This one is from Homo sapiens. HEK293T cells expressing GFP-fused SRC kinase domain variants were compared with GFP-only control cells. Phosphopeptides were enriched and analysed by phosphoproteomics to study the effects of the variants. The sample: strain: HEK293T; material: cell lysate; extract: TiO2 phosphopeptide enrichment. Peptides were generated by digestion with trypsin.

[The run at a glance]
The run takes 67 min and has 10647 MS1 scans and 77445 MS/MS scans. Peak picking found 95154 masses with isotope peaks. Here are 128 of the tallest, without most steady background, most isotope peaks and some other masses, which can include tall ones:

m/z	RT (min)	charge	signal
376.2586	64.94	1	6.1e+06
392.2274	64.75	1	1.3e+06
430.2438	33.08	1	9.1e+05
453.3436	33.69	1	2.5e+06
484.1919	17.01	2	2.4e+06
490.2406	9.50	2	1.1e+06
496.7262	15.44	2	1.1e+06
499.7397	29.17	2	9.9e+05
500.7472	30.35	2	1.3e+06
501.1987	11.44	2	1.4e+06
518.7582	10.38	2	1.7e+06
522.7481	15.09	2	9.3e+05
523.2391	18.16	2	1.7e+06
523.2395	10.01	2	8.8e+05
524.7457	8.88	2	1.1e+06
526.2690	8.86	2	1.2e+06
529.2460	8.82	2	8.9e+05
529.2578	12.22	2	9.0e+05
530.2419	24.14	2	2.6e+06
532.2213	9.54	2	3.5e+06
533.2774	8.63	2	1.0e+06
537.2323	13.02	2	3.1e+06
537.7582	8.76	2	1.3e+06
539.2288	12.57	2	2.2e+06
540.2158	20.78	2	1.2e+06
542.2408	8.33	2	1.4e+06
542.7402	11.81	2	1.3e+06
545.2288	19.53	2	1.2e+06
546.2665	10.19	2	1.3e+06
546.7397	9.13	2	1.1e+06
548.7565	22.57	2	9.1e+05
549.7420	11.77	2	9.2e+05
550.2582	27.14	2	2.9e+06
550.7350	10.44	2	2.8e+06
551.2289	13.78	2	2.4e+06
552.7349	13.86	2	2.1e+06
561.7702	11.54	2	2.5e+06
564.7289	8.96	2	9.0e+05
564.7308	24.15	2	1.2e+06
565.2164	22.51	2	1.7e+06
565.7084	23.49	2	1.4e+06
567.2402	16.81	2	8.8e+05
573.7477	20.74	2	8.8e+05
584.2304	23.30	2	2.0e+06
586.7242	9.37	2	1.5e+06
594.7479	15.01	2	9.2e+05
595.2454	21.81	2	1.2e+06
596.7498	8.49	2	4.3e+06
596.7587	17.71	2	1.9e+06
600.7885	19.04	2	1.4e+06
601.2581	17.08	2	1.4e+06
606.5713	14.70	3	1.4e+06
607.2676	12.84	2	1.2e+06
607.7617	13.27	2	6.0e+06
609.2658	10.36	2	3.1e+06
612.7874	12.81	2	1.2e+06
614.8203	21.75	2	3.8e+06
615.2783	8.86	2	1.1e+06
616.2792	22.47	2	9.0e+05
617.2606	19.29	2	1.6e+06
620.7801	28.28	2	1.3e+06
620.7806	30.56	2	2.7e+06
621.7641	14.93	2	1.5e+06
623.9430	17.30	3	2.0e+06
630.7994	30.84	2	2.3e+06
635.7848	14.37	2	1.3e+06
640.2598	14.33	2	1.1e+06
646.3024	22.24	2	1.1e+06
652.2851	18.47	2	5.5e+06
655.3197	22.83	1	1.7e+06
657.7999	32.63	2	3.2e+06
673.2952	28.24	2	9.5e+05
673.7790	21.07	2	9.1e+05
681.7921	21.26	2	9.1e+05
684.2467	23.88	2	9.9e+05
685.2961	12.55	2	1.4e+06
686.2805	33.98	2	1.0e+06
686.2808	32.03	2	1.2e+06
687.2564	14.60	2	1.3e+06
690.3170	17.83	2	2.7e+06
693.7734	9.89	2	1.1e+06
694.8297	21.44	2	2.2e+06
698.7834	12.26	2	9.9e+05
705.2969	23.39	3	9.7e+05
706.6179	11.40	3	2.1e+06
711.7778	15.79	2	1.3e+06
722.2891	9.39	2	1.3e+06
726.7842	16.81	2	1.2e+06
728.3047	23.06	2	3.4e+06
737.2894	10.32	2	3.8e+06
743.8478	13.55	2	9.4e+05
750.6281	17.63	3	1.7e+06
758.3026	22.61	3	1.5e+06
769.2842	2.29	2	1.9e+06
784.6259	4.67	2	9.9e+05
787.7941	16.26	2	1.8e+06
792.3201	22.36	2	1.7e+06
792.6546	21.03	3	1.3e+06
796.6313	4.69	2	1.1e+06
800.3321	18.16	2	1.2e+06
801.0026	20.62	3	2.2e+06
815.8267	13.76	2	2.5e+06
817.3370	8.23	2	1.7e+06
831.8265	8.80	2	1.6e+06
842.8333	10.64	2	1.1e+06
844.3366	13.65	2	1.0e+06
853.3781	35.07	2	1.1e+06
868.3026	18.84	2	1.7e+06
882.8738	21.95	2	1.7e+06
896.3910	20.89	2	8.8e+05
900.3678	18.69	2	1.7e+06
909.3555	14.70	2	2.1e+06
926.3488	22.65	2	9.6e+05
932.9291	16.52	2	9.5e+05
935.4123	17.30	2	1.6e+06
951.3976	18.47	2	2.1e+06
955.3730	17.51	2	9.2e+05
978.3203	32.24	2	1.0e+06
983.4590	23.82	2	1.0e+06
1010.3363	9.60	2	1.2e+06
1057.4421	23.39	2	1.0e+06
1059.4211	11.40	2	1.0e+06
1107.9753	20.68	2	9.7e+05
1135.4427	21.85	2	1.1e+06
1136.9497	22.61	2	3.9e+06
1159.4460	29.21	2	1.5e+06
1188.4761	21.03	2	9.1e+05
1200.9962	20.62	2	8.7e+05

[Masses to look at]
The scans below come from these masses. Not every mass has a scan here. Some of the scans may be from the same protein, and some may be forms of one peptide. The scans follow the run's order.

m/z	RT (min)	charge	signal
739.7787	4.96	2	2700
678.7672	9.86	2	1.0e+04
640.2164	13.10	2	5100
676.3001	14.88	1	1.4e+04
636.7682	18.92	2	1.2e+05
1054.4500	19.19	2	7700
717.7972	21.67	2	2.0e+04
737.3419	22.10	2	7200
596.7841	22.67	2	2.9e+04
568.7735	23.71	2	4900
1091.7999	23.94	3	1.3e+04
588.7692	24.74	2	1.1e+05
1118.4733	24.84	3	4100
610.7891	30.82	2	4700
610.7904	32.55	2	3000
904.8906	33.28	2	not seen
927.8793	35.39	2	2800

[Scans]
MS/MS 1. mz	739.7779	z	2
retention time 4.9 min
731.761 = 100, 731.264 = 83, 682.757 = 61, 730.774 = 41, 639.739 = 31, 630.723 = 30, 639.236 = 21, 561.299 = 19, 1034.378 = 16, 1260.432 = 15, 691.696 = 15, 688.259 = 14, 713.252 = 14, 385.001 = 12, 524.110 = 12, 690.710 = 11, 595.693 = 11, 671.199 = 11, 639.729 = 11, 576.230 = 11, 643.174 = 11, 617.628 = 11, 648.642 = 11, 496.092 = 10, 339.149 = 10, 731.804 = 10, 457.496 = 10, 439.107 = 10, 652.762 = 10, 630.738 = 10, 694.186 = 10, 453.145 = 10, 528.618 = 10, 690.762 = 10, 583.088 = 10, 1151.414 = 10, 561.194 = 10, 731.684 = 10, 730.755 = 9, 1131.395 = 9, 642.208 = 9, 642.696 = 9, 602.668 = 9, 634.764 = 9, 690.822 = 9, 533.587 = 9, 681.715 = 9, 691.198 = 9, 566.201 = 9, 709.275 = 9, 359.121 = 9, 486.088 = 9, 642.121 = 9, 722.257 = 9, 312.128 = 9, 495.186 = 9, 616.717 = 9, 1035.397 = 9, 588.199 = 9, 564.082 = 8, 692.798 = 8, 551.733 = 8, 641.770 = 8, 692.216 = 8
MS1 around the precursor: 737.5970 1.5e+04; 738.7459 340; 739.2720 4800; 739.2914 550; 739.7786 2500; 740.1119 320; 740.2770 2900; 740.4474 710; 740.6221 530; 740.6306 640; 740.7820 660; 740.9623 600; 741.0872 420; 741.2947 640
Proposed peptide: NSQDDY[Phospho]DEERK
Probability: 90%
Protein: Signal recognition particle subunit SRP72 (SRP72, O76094)
Marked peaks: 312.128 = b(3)-H2O, 359.121 = internal QDD, 561.299 = y(4), 566.201 = y(8)-H2O++, 630.723 = y(9)-NH3++, 639.236 = y(9)++, 639.739 = y(9)++ 13C, 682.757 = y(10)++, 730.774 = precursor-H2O++, 731.264 = precursor-NH3++, 731.761 = precursor-NH3++ 13C, 1034.378 = y(7), 1131.395 = y(8)-H2O, 1260.432 = y(9)-NH3

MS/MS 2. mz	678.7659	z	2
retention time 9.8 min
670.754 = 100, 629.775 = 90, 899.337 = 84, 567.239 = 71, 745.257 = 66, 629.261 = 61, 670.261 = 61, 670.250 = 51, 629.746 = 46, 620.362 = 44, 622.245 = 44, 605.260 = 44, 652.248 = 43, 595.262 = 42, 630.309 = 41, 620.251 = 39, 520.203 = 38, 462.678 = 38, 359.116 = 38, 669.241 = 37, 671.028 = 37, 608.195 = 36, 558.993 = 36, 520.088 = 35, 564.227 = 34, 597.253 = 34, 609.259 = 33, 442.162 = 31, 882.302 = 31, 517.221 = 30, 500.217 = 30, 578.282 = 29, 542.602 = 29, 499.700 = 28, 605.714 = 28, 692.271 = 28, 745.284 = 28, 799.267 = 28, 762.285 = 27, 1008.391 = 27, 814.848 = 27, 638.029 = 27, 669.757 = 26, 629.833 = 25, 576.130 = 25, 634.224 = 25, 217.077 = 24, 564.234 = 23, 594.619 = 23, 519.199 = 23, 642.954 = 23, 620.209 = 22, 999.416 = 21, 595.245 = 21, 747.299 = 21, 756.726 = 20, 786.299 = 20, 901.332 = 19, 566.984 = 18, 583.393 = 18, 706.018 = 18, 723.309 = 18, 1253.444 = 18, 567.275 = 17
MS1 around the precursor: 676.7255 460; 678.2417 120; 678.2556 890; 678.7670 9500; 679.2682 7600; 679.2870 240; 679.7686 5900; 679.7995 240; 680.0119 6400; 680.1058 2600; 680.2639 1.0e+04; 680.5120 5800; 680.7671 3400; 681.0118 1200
Proposed peptide: NDEVHQDTY[Phospho]R
Probability: 99%
Protein: TBC1 domain family member 22A (TBC1D22A, Q8WUA7)
Marked peaks: 359.116 = b(3), 499.700 = y(7)++, 519.199 = y(3), 564.227 = y(8)++, 595.245 = b(5), 629.775 = precursor-H3PO4++, 634.224 = y(4), 669.757 = precursor-H2O++, 670.250 = precursor-NH3++, 723.309 = b(6), 745.257 = y(5)-NH3, 762.285 = y(5), 882.302 = y(6)-NH3, 899.337 = y(6)

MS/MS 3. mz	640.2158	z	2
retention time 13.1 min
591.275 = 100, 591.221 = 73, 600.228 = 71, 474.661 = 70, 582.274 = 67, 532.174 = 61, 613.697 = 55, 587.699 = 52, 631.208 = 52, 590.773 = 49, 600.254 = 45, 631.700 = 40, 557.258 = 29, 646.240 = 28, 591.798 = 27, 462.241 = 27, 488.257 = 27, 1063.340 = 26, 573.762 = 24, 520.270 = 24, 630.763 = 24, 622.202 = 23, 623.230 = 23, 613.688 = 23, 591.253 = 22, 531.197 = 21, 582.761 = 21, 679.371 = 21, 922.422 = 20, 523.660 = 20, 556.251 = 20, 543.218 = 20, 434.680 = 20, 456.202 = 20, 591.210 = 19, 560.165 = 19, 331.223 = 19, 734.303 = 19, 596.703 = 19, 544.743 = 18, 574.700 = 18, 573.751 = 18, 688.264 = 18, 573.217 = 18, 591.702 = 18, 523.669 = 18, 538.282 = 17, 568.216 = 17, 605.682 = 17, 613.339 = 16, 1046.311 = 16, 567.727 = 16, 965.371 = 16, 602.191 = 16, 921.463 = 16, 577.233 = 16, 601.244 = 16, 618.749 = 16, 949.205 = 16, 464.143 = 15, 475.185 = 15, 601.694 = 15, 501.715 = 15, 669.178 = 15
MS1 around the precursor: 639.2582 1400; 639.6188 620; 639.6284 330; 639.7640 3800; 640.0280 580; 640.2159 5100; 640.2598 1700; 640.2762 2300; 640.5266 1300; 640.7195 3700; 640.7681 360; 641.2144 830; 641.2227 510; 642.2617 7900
Proposed peptide: SEDY[Phospho]MY[Phospho]RR
Probability: 95%
Protein: Paired amphipathic helix protein Sin3a (SIN3A, Q96ST3) (or a close relative)
Marked peaks: 331.223 = y(2), 474.661 = y(5)++, 523.660 = y(6)-NH3++, 532.174 = y(6)++, 587.699 = y(7)-H2O++, 591.221 = precursor-H3PO4++, 596.703 = y(7)++, 631.208 = precursor-H2O++, 631.700 = precursor-NH3++, 688.264 = y(4)-NH3, 949.205 = b(6), 1046.311 = y(6)-NH3, 1063.340 = y(6)

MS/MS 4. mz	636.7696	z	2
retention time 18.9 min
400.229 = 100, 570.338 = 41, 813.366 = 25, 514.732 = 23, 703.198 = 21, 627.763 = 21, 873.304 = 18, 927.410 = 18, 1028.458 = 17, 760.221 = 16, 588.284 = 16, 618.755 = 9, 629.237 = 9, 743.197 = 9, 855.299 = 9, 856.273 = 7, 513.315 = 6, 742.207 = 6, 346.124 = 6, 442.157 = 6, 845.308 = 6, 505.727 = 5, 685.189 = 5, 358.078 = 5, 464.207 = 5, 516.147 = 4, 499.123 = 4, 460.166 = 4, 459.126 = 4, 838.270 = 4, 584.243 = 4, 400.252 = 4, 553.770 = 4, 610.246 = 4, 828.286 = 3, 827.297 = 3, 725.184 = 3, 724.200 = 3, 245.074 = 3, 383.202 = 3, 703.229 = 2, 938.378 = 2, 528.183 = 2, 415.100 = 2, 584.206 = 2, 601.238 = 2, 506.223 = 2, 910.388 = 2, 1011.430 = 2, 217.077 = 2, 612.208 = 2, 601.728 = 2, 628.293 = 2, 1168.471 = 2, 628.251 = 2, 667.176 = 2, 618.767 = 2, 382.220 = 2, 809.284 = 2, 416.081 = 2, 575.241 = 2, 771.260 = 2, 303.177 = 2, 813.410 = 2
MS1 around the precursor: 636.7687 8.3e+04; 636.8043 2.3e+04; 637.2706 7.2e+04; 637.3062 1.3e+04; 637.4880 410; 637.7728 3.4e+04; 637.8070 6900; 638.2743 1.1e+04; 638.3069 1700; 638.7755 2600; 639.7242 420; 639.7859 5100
Proposed peptide: DETNY[Phospho]GIPQR
Probability: 99%
Protein: Small ribosomal subunit protein RACK1 (RACK1, P63244)
Marked peaks: 245.074 = b(2), 303.177 = y(2), 346.124 = b(3), 358.078 = internal NY[Phospho], 382.220 = y(3)-H2O, 383.202 = y(3)-NH3, 400.229 = y(3), 415.100 = internal NY[Phospho]G, 442.157 = b(4)-H2O, 459.126 = internal TNY[Phospho], 460.166 = b(4), 464.207 = y(7)++, 505.727 = y(8)-H2O++, 506.223 = y(8)-NH3++, 513.315 = y(4), 514.732 = y(8)++, 516.147 = internal TNY[Phospho]G, 528.183 = internal NY[Phospho]GI, 570.338 = y(5), 627.763 = precursor-H2O++, 628.251 = precursor-NH3++, 685.189 = b(5)-H2O, 703.198 = b(5), 742.207 = b(6)-H2O, 743.197 = b(6)-NH3, 760.221 = b(6), 813.366 = y(6), 845.308 = a(7), 855.299 = b(7)-H2O, 856.273 = b(7)-NH3, 873.304 = b(7), 910.388 = y(7)-NH3, 927.410 = y(7), 1011.430 = y(8)-NH3, 1028.458 = y(8)

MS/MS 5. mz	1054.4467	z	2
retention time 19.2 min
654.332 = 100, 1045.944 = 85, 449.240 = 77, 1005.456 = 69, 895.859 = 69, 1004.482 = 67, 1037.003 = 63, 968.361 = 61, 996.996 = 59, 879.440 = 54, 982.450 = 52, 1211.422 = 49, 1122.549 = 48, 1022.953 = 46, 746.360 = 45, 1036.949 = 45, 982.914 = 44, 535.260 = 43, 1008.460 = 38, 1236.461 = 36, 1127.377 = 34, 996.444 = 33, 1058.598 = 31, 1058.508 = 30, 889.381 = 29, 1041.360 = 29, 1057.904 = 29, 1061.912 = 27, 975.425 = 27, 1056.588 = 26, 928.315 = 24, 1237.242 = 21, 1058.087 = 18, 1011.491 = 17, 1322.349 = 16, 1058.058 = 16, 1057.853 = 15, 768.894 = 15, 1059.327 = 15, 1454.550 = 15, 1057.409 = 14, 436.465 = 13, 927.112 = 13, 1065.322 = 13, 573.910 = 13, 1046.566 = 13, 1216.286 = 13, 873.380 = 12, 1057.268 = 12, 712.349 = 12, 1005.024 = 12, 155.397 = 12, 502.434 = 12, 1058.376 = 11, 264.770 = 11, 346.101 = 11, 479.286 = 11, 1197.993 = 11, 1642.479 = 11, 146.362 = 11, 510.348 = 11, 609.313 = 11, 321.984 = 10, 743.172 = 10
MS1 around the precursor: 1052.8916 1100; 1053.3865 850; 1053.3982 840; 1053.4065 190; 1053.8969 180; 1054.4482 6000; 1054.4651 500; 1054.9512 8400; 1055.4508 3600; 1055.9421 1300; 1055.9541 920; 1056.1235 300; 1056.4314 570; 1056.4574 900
Proposed peptide: FIHQQPQSS[Phospho]SPVY[Phospho]GSSAK
Probability: 35%
Also possible: FIHQQPQS[Phospho]SSPVY[Phospho]GSSAK, 20%; FIHQQPQSS[Phospho]S[Phospho]PVYGSSAK, 10%; FIHQQPQSSS[Phospho]PVY[Phospho]GSSAK, 10%
Protein: Paxillin (PXN, P49023), if the peptide is right
Marked peaks for the leading candidate: 449.240 = y(5), 654.332 = b(5), 879.440 = b(7), 975.425 = y(9), 1005.456 = precursor-H3PO4++, 1045.944 = precursor-NH3++, 1122.549 = b(10)-H3PO4, 1211.422 = y(11)-H2O, 1454.550 = y(13)

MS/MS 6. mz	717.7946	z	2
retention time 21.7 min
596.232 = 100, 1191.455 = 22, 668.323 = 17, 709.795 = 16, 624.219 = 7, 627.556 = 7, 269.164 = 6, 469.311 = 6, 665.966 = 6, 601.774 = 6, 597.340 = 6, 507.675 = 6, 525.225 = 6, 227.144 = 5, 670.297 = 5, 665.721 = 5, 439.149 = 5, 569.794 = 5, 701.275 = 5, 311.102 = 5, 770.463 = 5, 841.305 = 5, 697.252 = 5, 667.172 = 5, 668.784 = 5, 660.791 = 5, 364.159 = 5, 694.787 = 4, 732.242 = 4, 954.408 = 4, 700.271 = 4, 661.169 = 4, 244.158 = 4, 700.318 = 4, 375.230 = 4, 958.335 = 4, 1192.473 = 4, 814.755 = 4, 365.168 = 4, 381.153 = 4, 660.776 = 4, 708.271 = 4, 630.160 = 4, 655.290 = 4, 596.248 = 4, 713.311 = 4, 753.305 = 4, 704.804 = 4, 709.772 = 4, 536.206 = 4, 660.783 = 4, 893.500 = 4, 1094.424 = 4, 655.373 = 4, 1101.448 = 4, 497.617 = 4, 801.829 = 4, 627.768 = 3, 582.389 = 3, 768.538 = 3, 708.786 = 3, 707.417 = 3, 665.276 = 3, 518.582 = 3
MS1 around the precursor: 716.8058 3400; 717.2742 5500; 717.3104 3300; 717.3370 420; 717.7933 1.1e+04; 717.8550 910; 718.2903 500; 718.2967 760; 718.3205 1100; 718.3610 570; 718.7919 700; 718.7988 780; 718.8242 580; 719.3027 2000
Proposed peptide: DKPY[Phospho]VC[Carbamidomethyl]DIC[Carbamidomethyl]GK
Probability: 90%
Protein: Zinc finger protein neuro-d4 (DPF1, Q92782) (or a close relative)
Marked peaks: 364.159 = y(3), 536.206 = b(8)++, 596.232 = y(9)++, 665.276 = b(5)-H2O, 708.786 = precursor-H2O++, 958.335 = b(7), 1094.424 = y(8), 1191.455 = y(9)

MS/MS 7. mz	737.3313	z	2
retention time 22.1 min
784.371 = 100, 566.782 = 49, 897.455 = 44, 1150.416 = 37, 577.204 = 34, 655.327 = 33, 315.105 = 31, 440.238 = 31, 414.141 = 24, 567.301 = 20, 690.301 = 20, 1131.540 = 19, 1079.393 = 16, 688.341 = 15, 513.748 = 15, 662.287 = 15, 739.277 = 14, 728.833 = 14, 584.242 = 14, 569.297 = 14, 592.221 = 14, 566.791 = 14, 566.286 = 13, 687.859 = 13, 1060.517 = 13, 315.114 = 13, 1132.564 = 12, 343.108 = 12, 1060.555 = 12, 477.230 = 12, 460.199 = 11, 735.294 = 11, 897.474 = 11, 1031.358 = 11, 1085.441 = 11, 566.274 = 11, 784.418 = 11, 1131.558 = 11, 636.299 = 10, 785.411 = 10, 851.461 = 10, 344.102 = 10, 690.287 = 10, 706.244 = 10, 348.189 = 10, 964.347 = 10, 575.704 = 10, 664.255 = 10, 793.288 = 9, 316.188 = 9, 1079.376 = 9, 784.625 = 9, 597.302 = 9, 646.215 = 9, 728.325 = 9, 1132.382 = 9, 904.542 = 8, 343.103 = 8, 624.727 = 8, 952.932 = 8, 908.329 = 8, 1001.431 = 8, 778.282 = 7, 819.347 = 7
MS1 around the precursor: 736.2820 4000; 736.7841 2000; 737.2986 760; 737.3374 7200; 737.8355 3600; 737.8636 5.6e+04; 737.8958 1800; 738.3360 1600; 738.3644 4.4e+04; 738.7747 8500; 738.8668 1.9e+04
Proposed peptide: Y[Phospho]VAYIESQGAHR
Probability: 99%
Protein: Lysine-specific demethylase 4B (KDM4B, O94953)
Marked peaks: 315.114 = a(2), 343.108 = b(2), 414.141 = b(3), 440.238 = y(4), 566.286 = y(10)++, 566.791 = y(10)++ 13C, 577.204 = b(4), 655.327 = y(6), 688.341 = precursor-H3PO4++, 690.287 = b(5), 728.325 = precursor-H2O++, 728.833 = precursor-H2O++ 13C, 784.371 = y(7), 819.347 = b(6), 897.455 = y(8), 1060.517 = y(9), 1131.558 = y(10), 1132.564 = y(10) 13C

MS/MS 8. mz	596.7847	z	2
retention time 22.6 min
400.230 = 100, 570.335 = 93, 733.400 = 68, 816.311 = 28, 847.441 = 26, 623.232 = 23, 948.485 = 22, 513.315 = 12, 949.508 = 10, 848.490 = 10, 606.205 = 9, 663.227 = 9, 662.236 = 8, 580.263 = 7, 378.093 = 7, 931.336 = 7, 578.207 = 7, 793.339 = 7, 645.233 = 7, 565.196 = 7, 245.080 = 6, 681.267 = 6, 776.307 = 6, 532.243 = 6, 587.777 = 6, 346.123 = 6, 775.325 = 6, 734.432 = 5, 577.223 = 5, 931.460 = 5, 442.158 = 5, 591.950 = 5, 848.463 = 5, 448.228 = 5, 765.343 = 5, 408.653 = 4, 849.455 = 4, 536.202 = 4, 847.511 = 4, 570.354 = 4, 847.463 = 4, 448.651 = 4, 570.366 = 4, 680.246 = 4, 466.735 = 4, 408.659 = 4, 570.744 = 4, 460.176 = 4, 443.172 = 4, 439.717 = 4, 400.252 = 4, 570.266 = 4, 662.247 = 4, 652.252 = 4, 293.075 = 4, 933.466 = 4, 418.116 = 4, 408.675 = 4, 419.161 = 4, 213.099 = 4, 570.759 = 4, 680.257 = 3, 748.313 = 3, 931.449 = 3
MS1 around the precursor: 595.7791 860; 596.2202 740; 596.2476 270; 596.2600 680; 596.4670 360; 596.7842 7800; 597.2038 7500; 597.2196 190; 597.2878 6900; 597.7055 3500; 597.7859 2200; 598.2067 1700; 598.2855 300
Compared with scan 4, the neutral mass is about 79.97 Da lighter. Recurring here: that scan's b(2), b(3), b(4), y(3), y(4) and y(5). Shifted by that mass: scan 4's b(5) to 623.232, b(6) to 680.257, b(7) to 793.339, y(6) to 733.400, y(7) to 847.441.
Proposed peptide: DETNYGIPQR
Probability: 99%
Protein: Small ribosomal subunit protein RACK1 (RACK1, P63244)
Marked peaks: 245.080 = b(2), 346.123 = b(3), 400.230 = y(3), 442.158 = b(4)-H2O, 460.176 = b(4), 513.315 = y(4), 570.335 = y(5), 587.777 = precursor-H2O++, 606.205 = b(5)-NH3, 623.232 = b(5), 662.236 = b(6)-H2O, 663.227 = b(6)-NH3, 680.257 = b(6), 733.400 = y(6), 765.343 = a(7), 775.325 = b(7)-H2O, 776.307 = b(7)-NH3, 793.339 = b(7), 847.441 = y(7), 931.460 = y(8)-NH3, 948.485 = y(8)

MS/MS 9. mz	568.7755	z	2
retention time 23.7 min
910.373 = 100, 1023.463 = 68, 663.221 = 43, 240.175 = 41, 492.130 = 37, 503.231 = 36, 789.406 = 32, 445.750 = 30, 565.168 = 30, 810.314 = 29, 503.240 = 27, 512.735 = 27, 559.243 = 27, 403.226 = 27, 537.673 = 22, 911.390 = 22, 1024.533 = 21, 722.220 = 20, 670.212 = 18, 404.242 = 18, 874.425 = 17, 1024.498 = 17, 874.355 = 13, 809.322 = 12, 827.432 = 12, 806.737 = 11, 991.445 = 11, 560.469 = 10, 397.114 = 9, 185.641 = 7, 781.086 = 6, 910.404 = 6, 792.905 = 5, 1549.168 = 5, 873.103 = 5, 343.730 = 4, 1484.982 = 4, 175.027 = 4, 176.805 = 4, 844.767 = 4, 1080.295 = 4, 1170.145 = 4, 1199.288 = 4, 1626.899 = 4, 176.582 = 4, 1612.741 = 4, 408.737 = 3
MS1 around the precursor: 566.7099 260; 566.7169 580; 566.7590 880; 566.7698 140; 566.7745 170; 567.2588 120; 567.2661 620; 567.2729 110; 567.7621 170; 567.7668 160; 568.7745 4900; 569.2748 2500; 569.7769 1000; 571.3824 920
Proposed peptide: ILTYY[Phospho]GAQK
Probability: 80%
Also possible: ILTY[Phospho]YGAQK, 15%
Protein: Helicase SRCAP (SRCAP, Q6ZRS2)
Marked peaks for the leading candidate: 403.226 = y(4), 503.231 = y(8)-H2O++, 565.168 = internal TYY[Phospho]G, 809.322 = y(6), 910.373 = y(7), 1023.463 = y(8)

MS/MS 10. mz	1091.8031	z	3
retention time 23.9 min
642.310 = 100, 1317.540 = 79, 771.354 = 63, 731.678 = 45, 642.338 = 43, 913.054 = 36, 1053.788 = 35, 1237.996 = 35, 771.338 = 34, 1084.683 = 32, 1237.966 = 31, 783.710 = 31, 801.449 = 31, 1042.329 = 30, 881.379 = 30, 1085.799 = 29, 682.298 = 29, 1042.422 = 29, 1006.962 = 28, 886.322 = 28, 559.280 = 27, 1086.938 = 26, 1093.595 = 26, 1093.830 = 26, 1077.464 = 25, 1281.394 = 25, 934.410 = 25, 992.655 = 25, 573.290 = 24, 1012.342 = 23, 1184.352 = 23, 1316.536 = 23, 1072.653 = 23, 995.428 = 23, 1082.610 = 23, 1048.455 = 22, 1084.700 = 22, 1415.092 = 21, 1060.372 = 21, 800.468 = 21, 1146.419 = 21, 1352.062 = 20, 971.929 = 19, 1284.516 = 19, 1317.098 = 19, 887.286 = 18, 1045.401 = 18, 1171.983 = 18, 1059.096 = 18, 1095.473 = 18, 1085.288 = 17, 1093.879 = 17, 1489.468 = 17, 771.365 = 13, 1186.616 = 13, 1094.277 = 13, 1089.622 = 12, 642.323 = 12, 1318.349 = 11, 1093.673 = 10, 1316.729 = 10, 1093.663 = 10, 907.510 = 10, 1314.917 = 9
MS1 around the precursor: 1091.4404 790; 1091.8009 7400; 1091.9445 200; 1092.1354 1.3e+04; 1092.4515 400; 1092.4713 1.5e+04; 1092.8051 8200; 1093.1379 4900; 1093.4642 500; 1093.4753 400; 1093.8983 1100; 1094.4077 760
Proposed peptide: ITETGAVKPTGEC[Carbamidomethyl]SGEQS[Phospho]PDTNYEPPGEDK
Probability: 50%
Protein: Centromere protein F (CENPF, P49454), if the peptide is right
Marked peaks: 573.290 = b(6), 642.310 = y(6), 771.354 = y(7), 934.410 = y(8), 1045.401 = y(18)++, 1048.455 = y(9), 1085.799 = precursor-H2O+++, 1316.536 = b(24)++, 1415.092 = y(26)++

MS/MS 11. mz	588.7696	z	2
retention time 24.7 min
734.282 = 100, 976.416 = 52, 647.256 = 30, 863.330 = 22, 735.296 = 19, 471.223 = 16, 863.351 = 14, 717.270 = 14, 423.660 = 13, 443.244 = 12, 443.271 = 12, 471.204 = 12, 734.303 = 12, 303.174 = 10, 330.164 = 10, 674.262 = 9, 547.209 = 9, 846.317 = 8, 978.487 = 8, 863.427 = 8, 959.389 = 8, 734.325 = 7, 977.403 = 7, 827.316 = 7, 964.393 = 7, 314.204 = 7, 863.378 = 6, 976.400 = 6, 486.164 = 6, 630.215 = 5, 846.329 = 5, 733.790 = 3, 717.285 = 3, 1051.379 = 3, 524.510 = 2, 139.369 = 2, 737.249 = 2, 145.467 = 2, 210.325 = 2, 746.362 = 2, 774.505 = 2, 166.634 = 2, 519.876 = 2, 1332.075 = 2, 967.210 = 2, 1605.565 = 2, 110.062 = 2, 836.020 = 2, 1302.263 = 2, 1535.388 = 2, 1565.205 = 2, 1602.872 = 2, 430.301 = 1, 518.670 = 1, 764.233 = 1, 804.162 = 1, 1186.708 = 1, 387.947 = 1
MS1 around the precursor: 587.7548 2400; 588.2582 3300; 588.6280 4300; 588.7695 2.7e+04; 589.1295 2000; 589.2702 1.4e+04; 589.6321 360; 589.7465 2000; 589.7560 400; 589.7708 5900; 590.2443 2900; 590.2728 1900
Proposed peptide: SLLESTY[Phospho]QR
Probability: 98%
Protein: Paired amphipathic helix protein Sin3a (SIN3A, Q96ST3)
Marked peaks: 303.174 = y(2), 314.204 = b(3), 330.164 = internal LES, 423.660 = y(6)-NH3++, 443.244 = b(4), 630.215 = y(4)-NH3, 647.256 = y(4), 717.270 = y(5)-NH3, 734.282 = y(5), 846.317 = y(6)-NH3, 863.330 = y(6), 959.389 = y(7)-NH3, 976.416 = y(7)

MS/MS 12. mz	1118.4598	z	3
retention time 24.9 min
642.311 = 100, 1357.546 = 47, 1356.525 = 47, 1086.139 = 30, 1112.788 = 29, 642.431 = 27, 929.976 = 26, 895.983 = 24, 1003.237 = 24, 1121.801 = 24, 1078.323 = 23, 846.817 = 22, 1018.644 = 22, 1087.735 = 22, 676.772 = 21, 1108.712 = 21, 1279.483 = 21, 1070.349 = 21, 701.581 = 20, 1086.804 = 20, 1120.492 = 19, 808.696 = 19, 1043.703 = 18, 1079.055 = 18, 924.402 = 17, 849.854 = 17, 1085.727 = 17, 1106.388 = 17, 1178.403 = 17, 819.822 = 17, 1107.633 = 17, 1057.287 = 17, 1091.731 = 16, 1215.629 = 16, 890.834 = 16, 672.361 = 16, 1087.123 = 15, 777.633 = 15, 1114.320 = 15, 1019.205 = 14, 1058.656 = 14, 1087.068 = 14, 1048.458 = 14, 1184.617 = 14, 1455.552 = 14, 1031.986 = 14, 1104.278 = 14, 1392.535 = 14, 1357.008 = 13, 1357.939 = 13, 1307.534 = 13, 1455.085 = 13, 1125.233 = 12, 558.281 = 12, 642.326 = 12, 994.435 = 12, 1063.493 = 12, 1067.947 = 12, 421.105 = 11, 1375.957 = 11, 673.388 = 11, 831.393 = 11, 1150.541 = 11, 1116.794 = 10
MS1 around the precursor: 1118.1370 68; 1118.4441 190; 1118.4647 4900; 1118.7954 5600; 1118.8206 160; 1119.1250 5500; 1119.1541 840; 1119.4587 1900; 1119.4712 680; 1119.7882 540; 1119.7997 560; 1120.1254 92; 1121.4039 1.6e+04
Proposed peptide: ITETGAVKPTGEC[Carbamidomethyl]S[Phospho]GEQS[Phospho]PDTNYEPPGEDK
Probability: 20%
Also possible: ITETGAVKPTGEC[Carbamidomethyl]SGEQS[Phospho]PDT[Phospho]NYEPPGEDK, 20%; ITETGAVKPTGEC[Carbamidomethyl]SGEQS[Phospho]PDTNY[Phospho]EPPGEDK, 10%
Protein: Centromere protein F (CENPF, P49454), if the peptide is right
Marked peaks for the leading candidate: 642.311 = y(6), 672.361 = b(7), 819.822 = y(14)-H2O++, 1048.458 = y(9), 1112.788 = precursor-NH3+++, 1178.403 = y(20)++, 1184.617 = b(12), 1307.534 = b(24)-H3PO4++, 1356.525 = b(24)++

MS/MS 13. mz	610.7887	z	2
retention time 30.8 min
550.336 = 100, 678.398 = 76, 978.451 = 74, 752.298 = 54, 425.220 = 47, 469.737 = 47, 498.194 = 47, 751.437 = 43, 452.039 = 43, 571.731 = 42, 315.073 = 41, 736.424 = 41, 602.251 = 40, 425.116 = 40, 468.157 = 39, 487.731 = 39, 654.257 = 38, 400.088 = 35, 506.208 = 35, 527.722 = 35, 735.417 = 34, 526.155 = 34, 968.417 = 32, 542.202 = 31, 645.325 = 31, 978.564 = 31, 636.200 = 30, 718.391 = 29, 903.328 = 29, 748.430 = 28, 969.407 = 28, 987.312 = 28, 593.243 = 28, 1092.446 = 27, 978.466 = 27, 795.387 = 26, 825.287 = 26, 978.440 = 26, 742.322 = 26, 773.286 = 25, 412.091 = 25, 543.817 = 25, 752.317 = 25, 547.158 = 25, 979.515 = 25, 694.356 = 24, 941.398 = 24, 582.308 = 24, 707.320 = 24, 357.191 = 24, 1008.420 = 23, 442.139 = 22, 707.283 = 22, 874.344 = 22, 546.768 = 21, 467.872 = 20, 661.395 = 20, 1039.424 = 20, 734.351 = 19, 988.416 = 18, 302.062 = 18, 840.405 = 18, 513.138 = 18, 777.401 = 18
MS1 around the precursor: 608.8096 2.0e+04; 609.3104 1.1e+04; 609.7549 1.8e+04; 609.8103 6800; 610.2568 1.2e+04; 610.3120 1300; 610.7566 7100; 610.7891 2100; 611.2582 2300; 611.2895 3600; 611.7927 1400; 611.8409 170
Proposed peptide: ELY[Phospho]GQVLYR
Probability: 99%
Protein: Signal recognition particle subunit SRP72 (SRP72, O76094)
Marked peaks: 468.157 = b(3)-H2O, 550.336 = y(4), 678.398 = y(5), 718.391 = y(6)-NH3, 735.417 = y(6), 752.298 = b(6)-H2O, 978.440 = y(7)

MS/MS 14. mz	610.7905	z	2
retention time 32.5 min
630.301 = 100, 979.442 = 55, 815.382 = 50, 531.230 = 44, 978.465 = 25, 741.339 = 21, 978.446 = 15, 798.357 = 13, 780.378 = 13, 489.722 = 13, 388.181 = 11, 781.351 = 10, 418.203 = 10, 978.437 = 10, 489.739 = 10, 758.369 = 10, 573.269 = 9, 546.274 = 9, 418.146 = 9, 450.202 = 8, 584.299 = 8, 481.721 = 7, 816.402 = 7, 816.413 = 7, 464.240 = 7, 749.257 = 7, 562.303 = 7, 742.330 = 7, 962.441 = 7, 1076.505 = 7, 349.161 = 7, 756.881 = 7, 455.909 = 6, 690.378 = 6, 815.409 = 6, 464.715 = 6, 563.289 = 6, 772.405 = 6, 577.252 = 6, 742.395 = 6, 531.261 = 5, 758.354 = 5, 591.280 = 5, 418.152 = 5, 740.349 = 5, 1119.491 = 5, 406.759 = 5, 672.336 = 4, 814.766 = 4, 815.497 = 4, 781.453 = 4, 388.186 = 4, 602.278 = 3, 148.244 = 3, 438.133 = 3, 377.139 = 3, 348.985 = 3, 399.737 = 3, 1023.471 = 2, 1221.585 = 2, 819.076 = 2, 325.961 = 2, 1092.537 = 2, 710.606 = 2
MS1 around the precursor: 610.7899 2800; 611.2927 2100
Proposed peptide: ELYGQVLY[Phospho]R
Probability: 99%
Protein: Signal recognition particle subunit SRP72 (SRP72, O76094)
Marked peaks: 388.186 = b(3)-H2O, 418.146 = y(2), 489.722 = y(7)++, 531.230 = y(3), 546.274 = y(8)++, 573.269 = b(5)-H2O, 591.280 = b(5), 602.278 = precursor-NH3++, 630.301 = y(4), 672.336 = b(6)-H2O, 741.339 = y(5)-NH3, 758.354 = y(5), 798.357 = y(6)-NH3, 815.382 = y(6), 978.446 = y(7)

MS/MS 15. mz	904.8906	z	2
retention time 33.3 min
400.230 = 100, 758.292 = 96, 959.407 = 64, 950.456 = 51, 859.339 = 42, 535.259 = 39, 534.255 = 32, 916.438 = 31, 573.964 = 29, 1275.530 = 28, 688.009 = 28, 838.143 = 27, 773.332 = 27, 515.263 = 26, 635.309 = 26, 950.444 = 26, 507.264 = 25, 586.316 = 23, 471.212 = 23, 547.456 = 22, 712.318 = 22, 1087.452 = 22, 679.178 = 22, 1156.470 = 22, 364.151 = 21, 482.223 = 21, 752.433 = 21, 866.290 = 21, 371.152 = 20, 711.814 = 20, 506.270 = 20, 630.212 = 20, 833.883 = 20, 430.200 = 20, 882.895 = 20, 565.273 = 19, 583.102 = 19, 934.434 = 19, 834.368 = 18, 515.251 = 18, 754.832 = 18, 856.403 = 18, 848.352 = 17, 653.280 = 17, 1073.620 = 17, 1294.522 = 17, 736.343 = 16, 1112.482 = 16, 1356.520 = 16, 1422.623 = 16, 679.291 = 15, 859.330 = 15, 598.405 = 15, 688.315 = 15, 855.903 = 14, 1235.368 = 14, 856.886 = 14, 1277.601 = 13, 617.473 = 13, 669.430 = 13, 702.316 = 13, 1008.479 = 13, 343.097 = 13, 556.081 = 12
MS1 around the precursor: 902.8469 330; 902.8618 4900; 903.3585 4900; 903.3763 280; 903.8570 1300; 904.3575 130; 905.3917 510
Proposed peptide: AVTDFTSEVTY[Phospho]DPAGR
Probability: 99%
Protein: Tryptophan--tRNA ligase, mitochondrial (WARS2, Q9UGM6)
Marked peaks: 364.151 = internal TDF, 400.230 = y(4), 515.263 = y(5), 534.255 = b(5), 635.309 = b(6), 711.814 = y(12)++, 712.318 = y(12)++ 13C, 758.292 = y(6), 855.903 = precursor-H3PO4++, 856.403 = precursor-H3PO4++ 13C, 859.339 = y(7), 950.444 = b(9), 1087.452 = y(9), 1156.470 = y(10)-H2O, 1275.530 = y(11), 1294.522 = b(11), 1422.623 = y(12)

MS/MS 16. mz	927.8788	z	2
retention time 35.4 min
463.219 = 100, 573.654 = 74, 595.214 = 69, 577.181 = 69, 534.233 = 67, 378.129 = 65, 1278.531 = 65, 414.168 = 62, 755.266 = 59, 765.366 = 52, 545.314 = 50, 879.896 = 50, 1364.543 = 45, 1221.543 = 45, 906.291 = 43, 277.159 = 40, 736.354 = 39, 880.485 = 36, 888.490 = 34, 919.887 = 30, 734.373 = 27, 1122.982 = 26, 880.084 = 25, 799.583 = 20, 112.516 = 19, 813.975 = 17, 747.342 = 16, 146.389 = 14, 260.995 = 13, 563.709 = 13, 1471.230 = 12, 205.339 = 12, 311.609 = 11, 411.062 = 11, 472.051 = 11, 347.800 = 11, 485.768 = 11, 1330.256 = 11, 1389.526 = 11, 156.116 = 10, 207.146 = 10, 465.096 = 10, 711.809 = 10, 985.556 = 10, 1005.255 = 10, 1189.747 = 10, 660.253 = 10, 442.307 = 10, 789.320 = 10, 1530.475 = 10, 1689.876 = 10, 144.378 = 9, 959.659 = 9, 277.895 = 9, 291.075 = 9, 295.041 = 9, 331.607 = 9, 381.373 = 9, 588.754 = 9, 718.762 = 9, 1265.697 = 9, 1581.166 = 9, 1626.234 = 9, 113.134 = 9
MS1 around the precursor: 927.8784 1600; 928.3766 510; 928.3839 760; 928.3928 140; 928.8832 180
Proposed peptide: FDDLSGEY[Phospho]NPEVFDK
Probability: 60%
Protein: Ribosomal RNA processing protein 36 homolog (RRP36, Q96EU6), if the peptide is right
Marked peaks: 378.129 = b(3), 734.373 = y(6), 1364.543 = y(11)

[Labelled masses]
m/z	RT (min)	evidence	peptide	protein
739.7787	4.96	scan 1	NSQDDY[Phospho]DEERK	SRP72
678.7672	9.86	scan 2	NDEVHQDTY[Phospho]R	TBC1D22A
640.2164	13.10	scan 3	SEDY[Phospho]MY[Phospho]RR	SIN3A (or a close relative)
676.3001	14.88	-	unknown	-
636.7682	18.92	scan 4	DETNY[Phospho]GIPQR	RACK1
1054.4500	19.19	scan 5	FIHQQPQSS[Phospho]SPVY[Phospho]GSSAK (only a guess)	PXN, if the peptide is right
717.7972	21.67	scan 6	DKPY[Phospho]VC[Carbamidomethyl]DIC[Carbamidomethyl]GK	DPF1 (or a close relative)
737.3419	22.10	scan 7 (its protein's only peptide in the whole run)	Y[Phospho]VAYIESQGAHR	KDM4B (rests on one peptide)
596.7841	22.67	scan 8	DETNYGIPQR	RACK1
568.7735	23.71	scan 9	ILTYY[Phospho]GAQK (site uncertain)	SRCAP
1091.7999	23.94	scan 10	ITETGAVKPTGEC[Carbamidomethyl]SGEQS[Phospho]PDTNYEPPGEDK (uncertain)	CENPF, if the peptide is right
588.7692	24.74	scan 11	SLLESTY[Phospho]QR	SIN3A
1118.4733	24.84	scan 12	ITETGAVKPTGEC[Carbamidomethyl]S[Phospho]GEQS[Phospho]PDTNYEPPGEDK (only a guess)	CENPF, if the peptide is right
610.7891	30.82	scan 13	ELY[Phospho]GQVLYR	SRP72
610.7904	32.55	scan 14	ELYGQVLY[Phospho]R	SRP72
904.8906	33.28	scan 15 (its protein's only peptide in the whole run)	AVTDFTSEVTY[Phospho]DPAGR	WARS2 (rests on one peptide)
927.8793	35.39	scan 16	FDDLSGEY[Phospho]NPEVFDK (uncertain)	RRP36, if the peptide is right

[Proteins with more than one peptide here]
- Scans 1, 13 and 14: 2 peptides of Signal recognition particle subunit SRP72 (SRP72, O76094). These scans cover residues 113-121 and 138-148 of its 671 residues.
- Scans 3 and 11: 2 peptides of Paired amphipathic helix protein Sin3a (SIN3A, Q96ST3). These scans cover residues 1044-1052 and 1182-1189 of its 1273 residues. 1 of the peptides could also come from a close relative.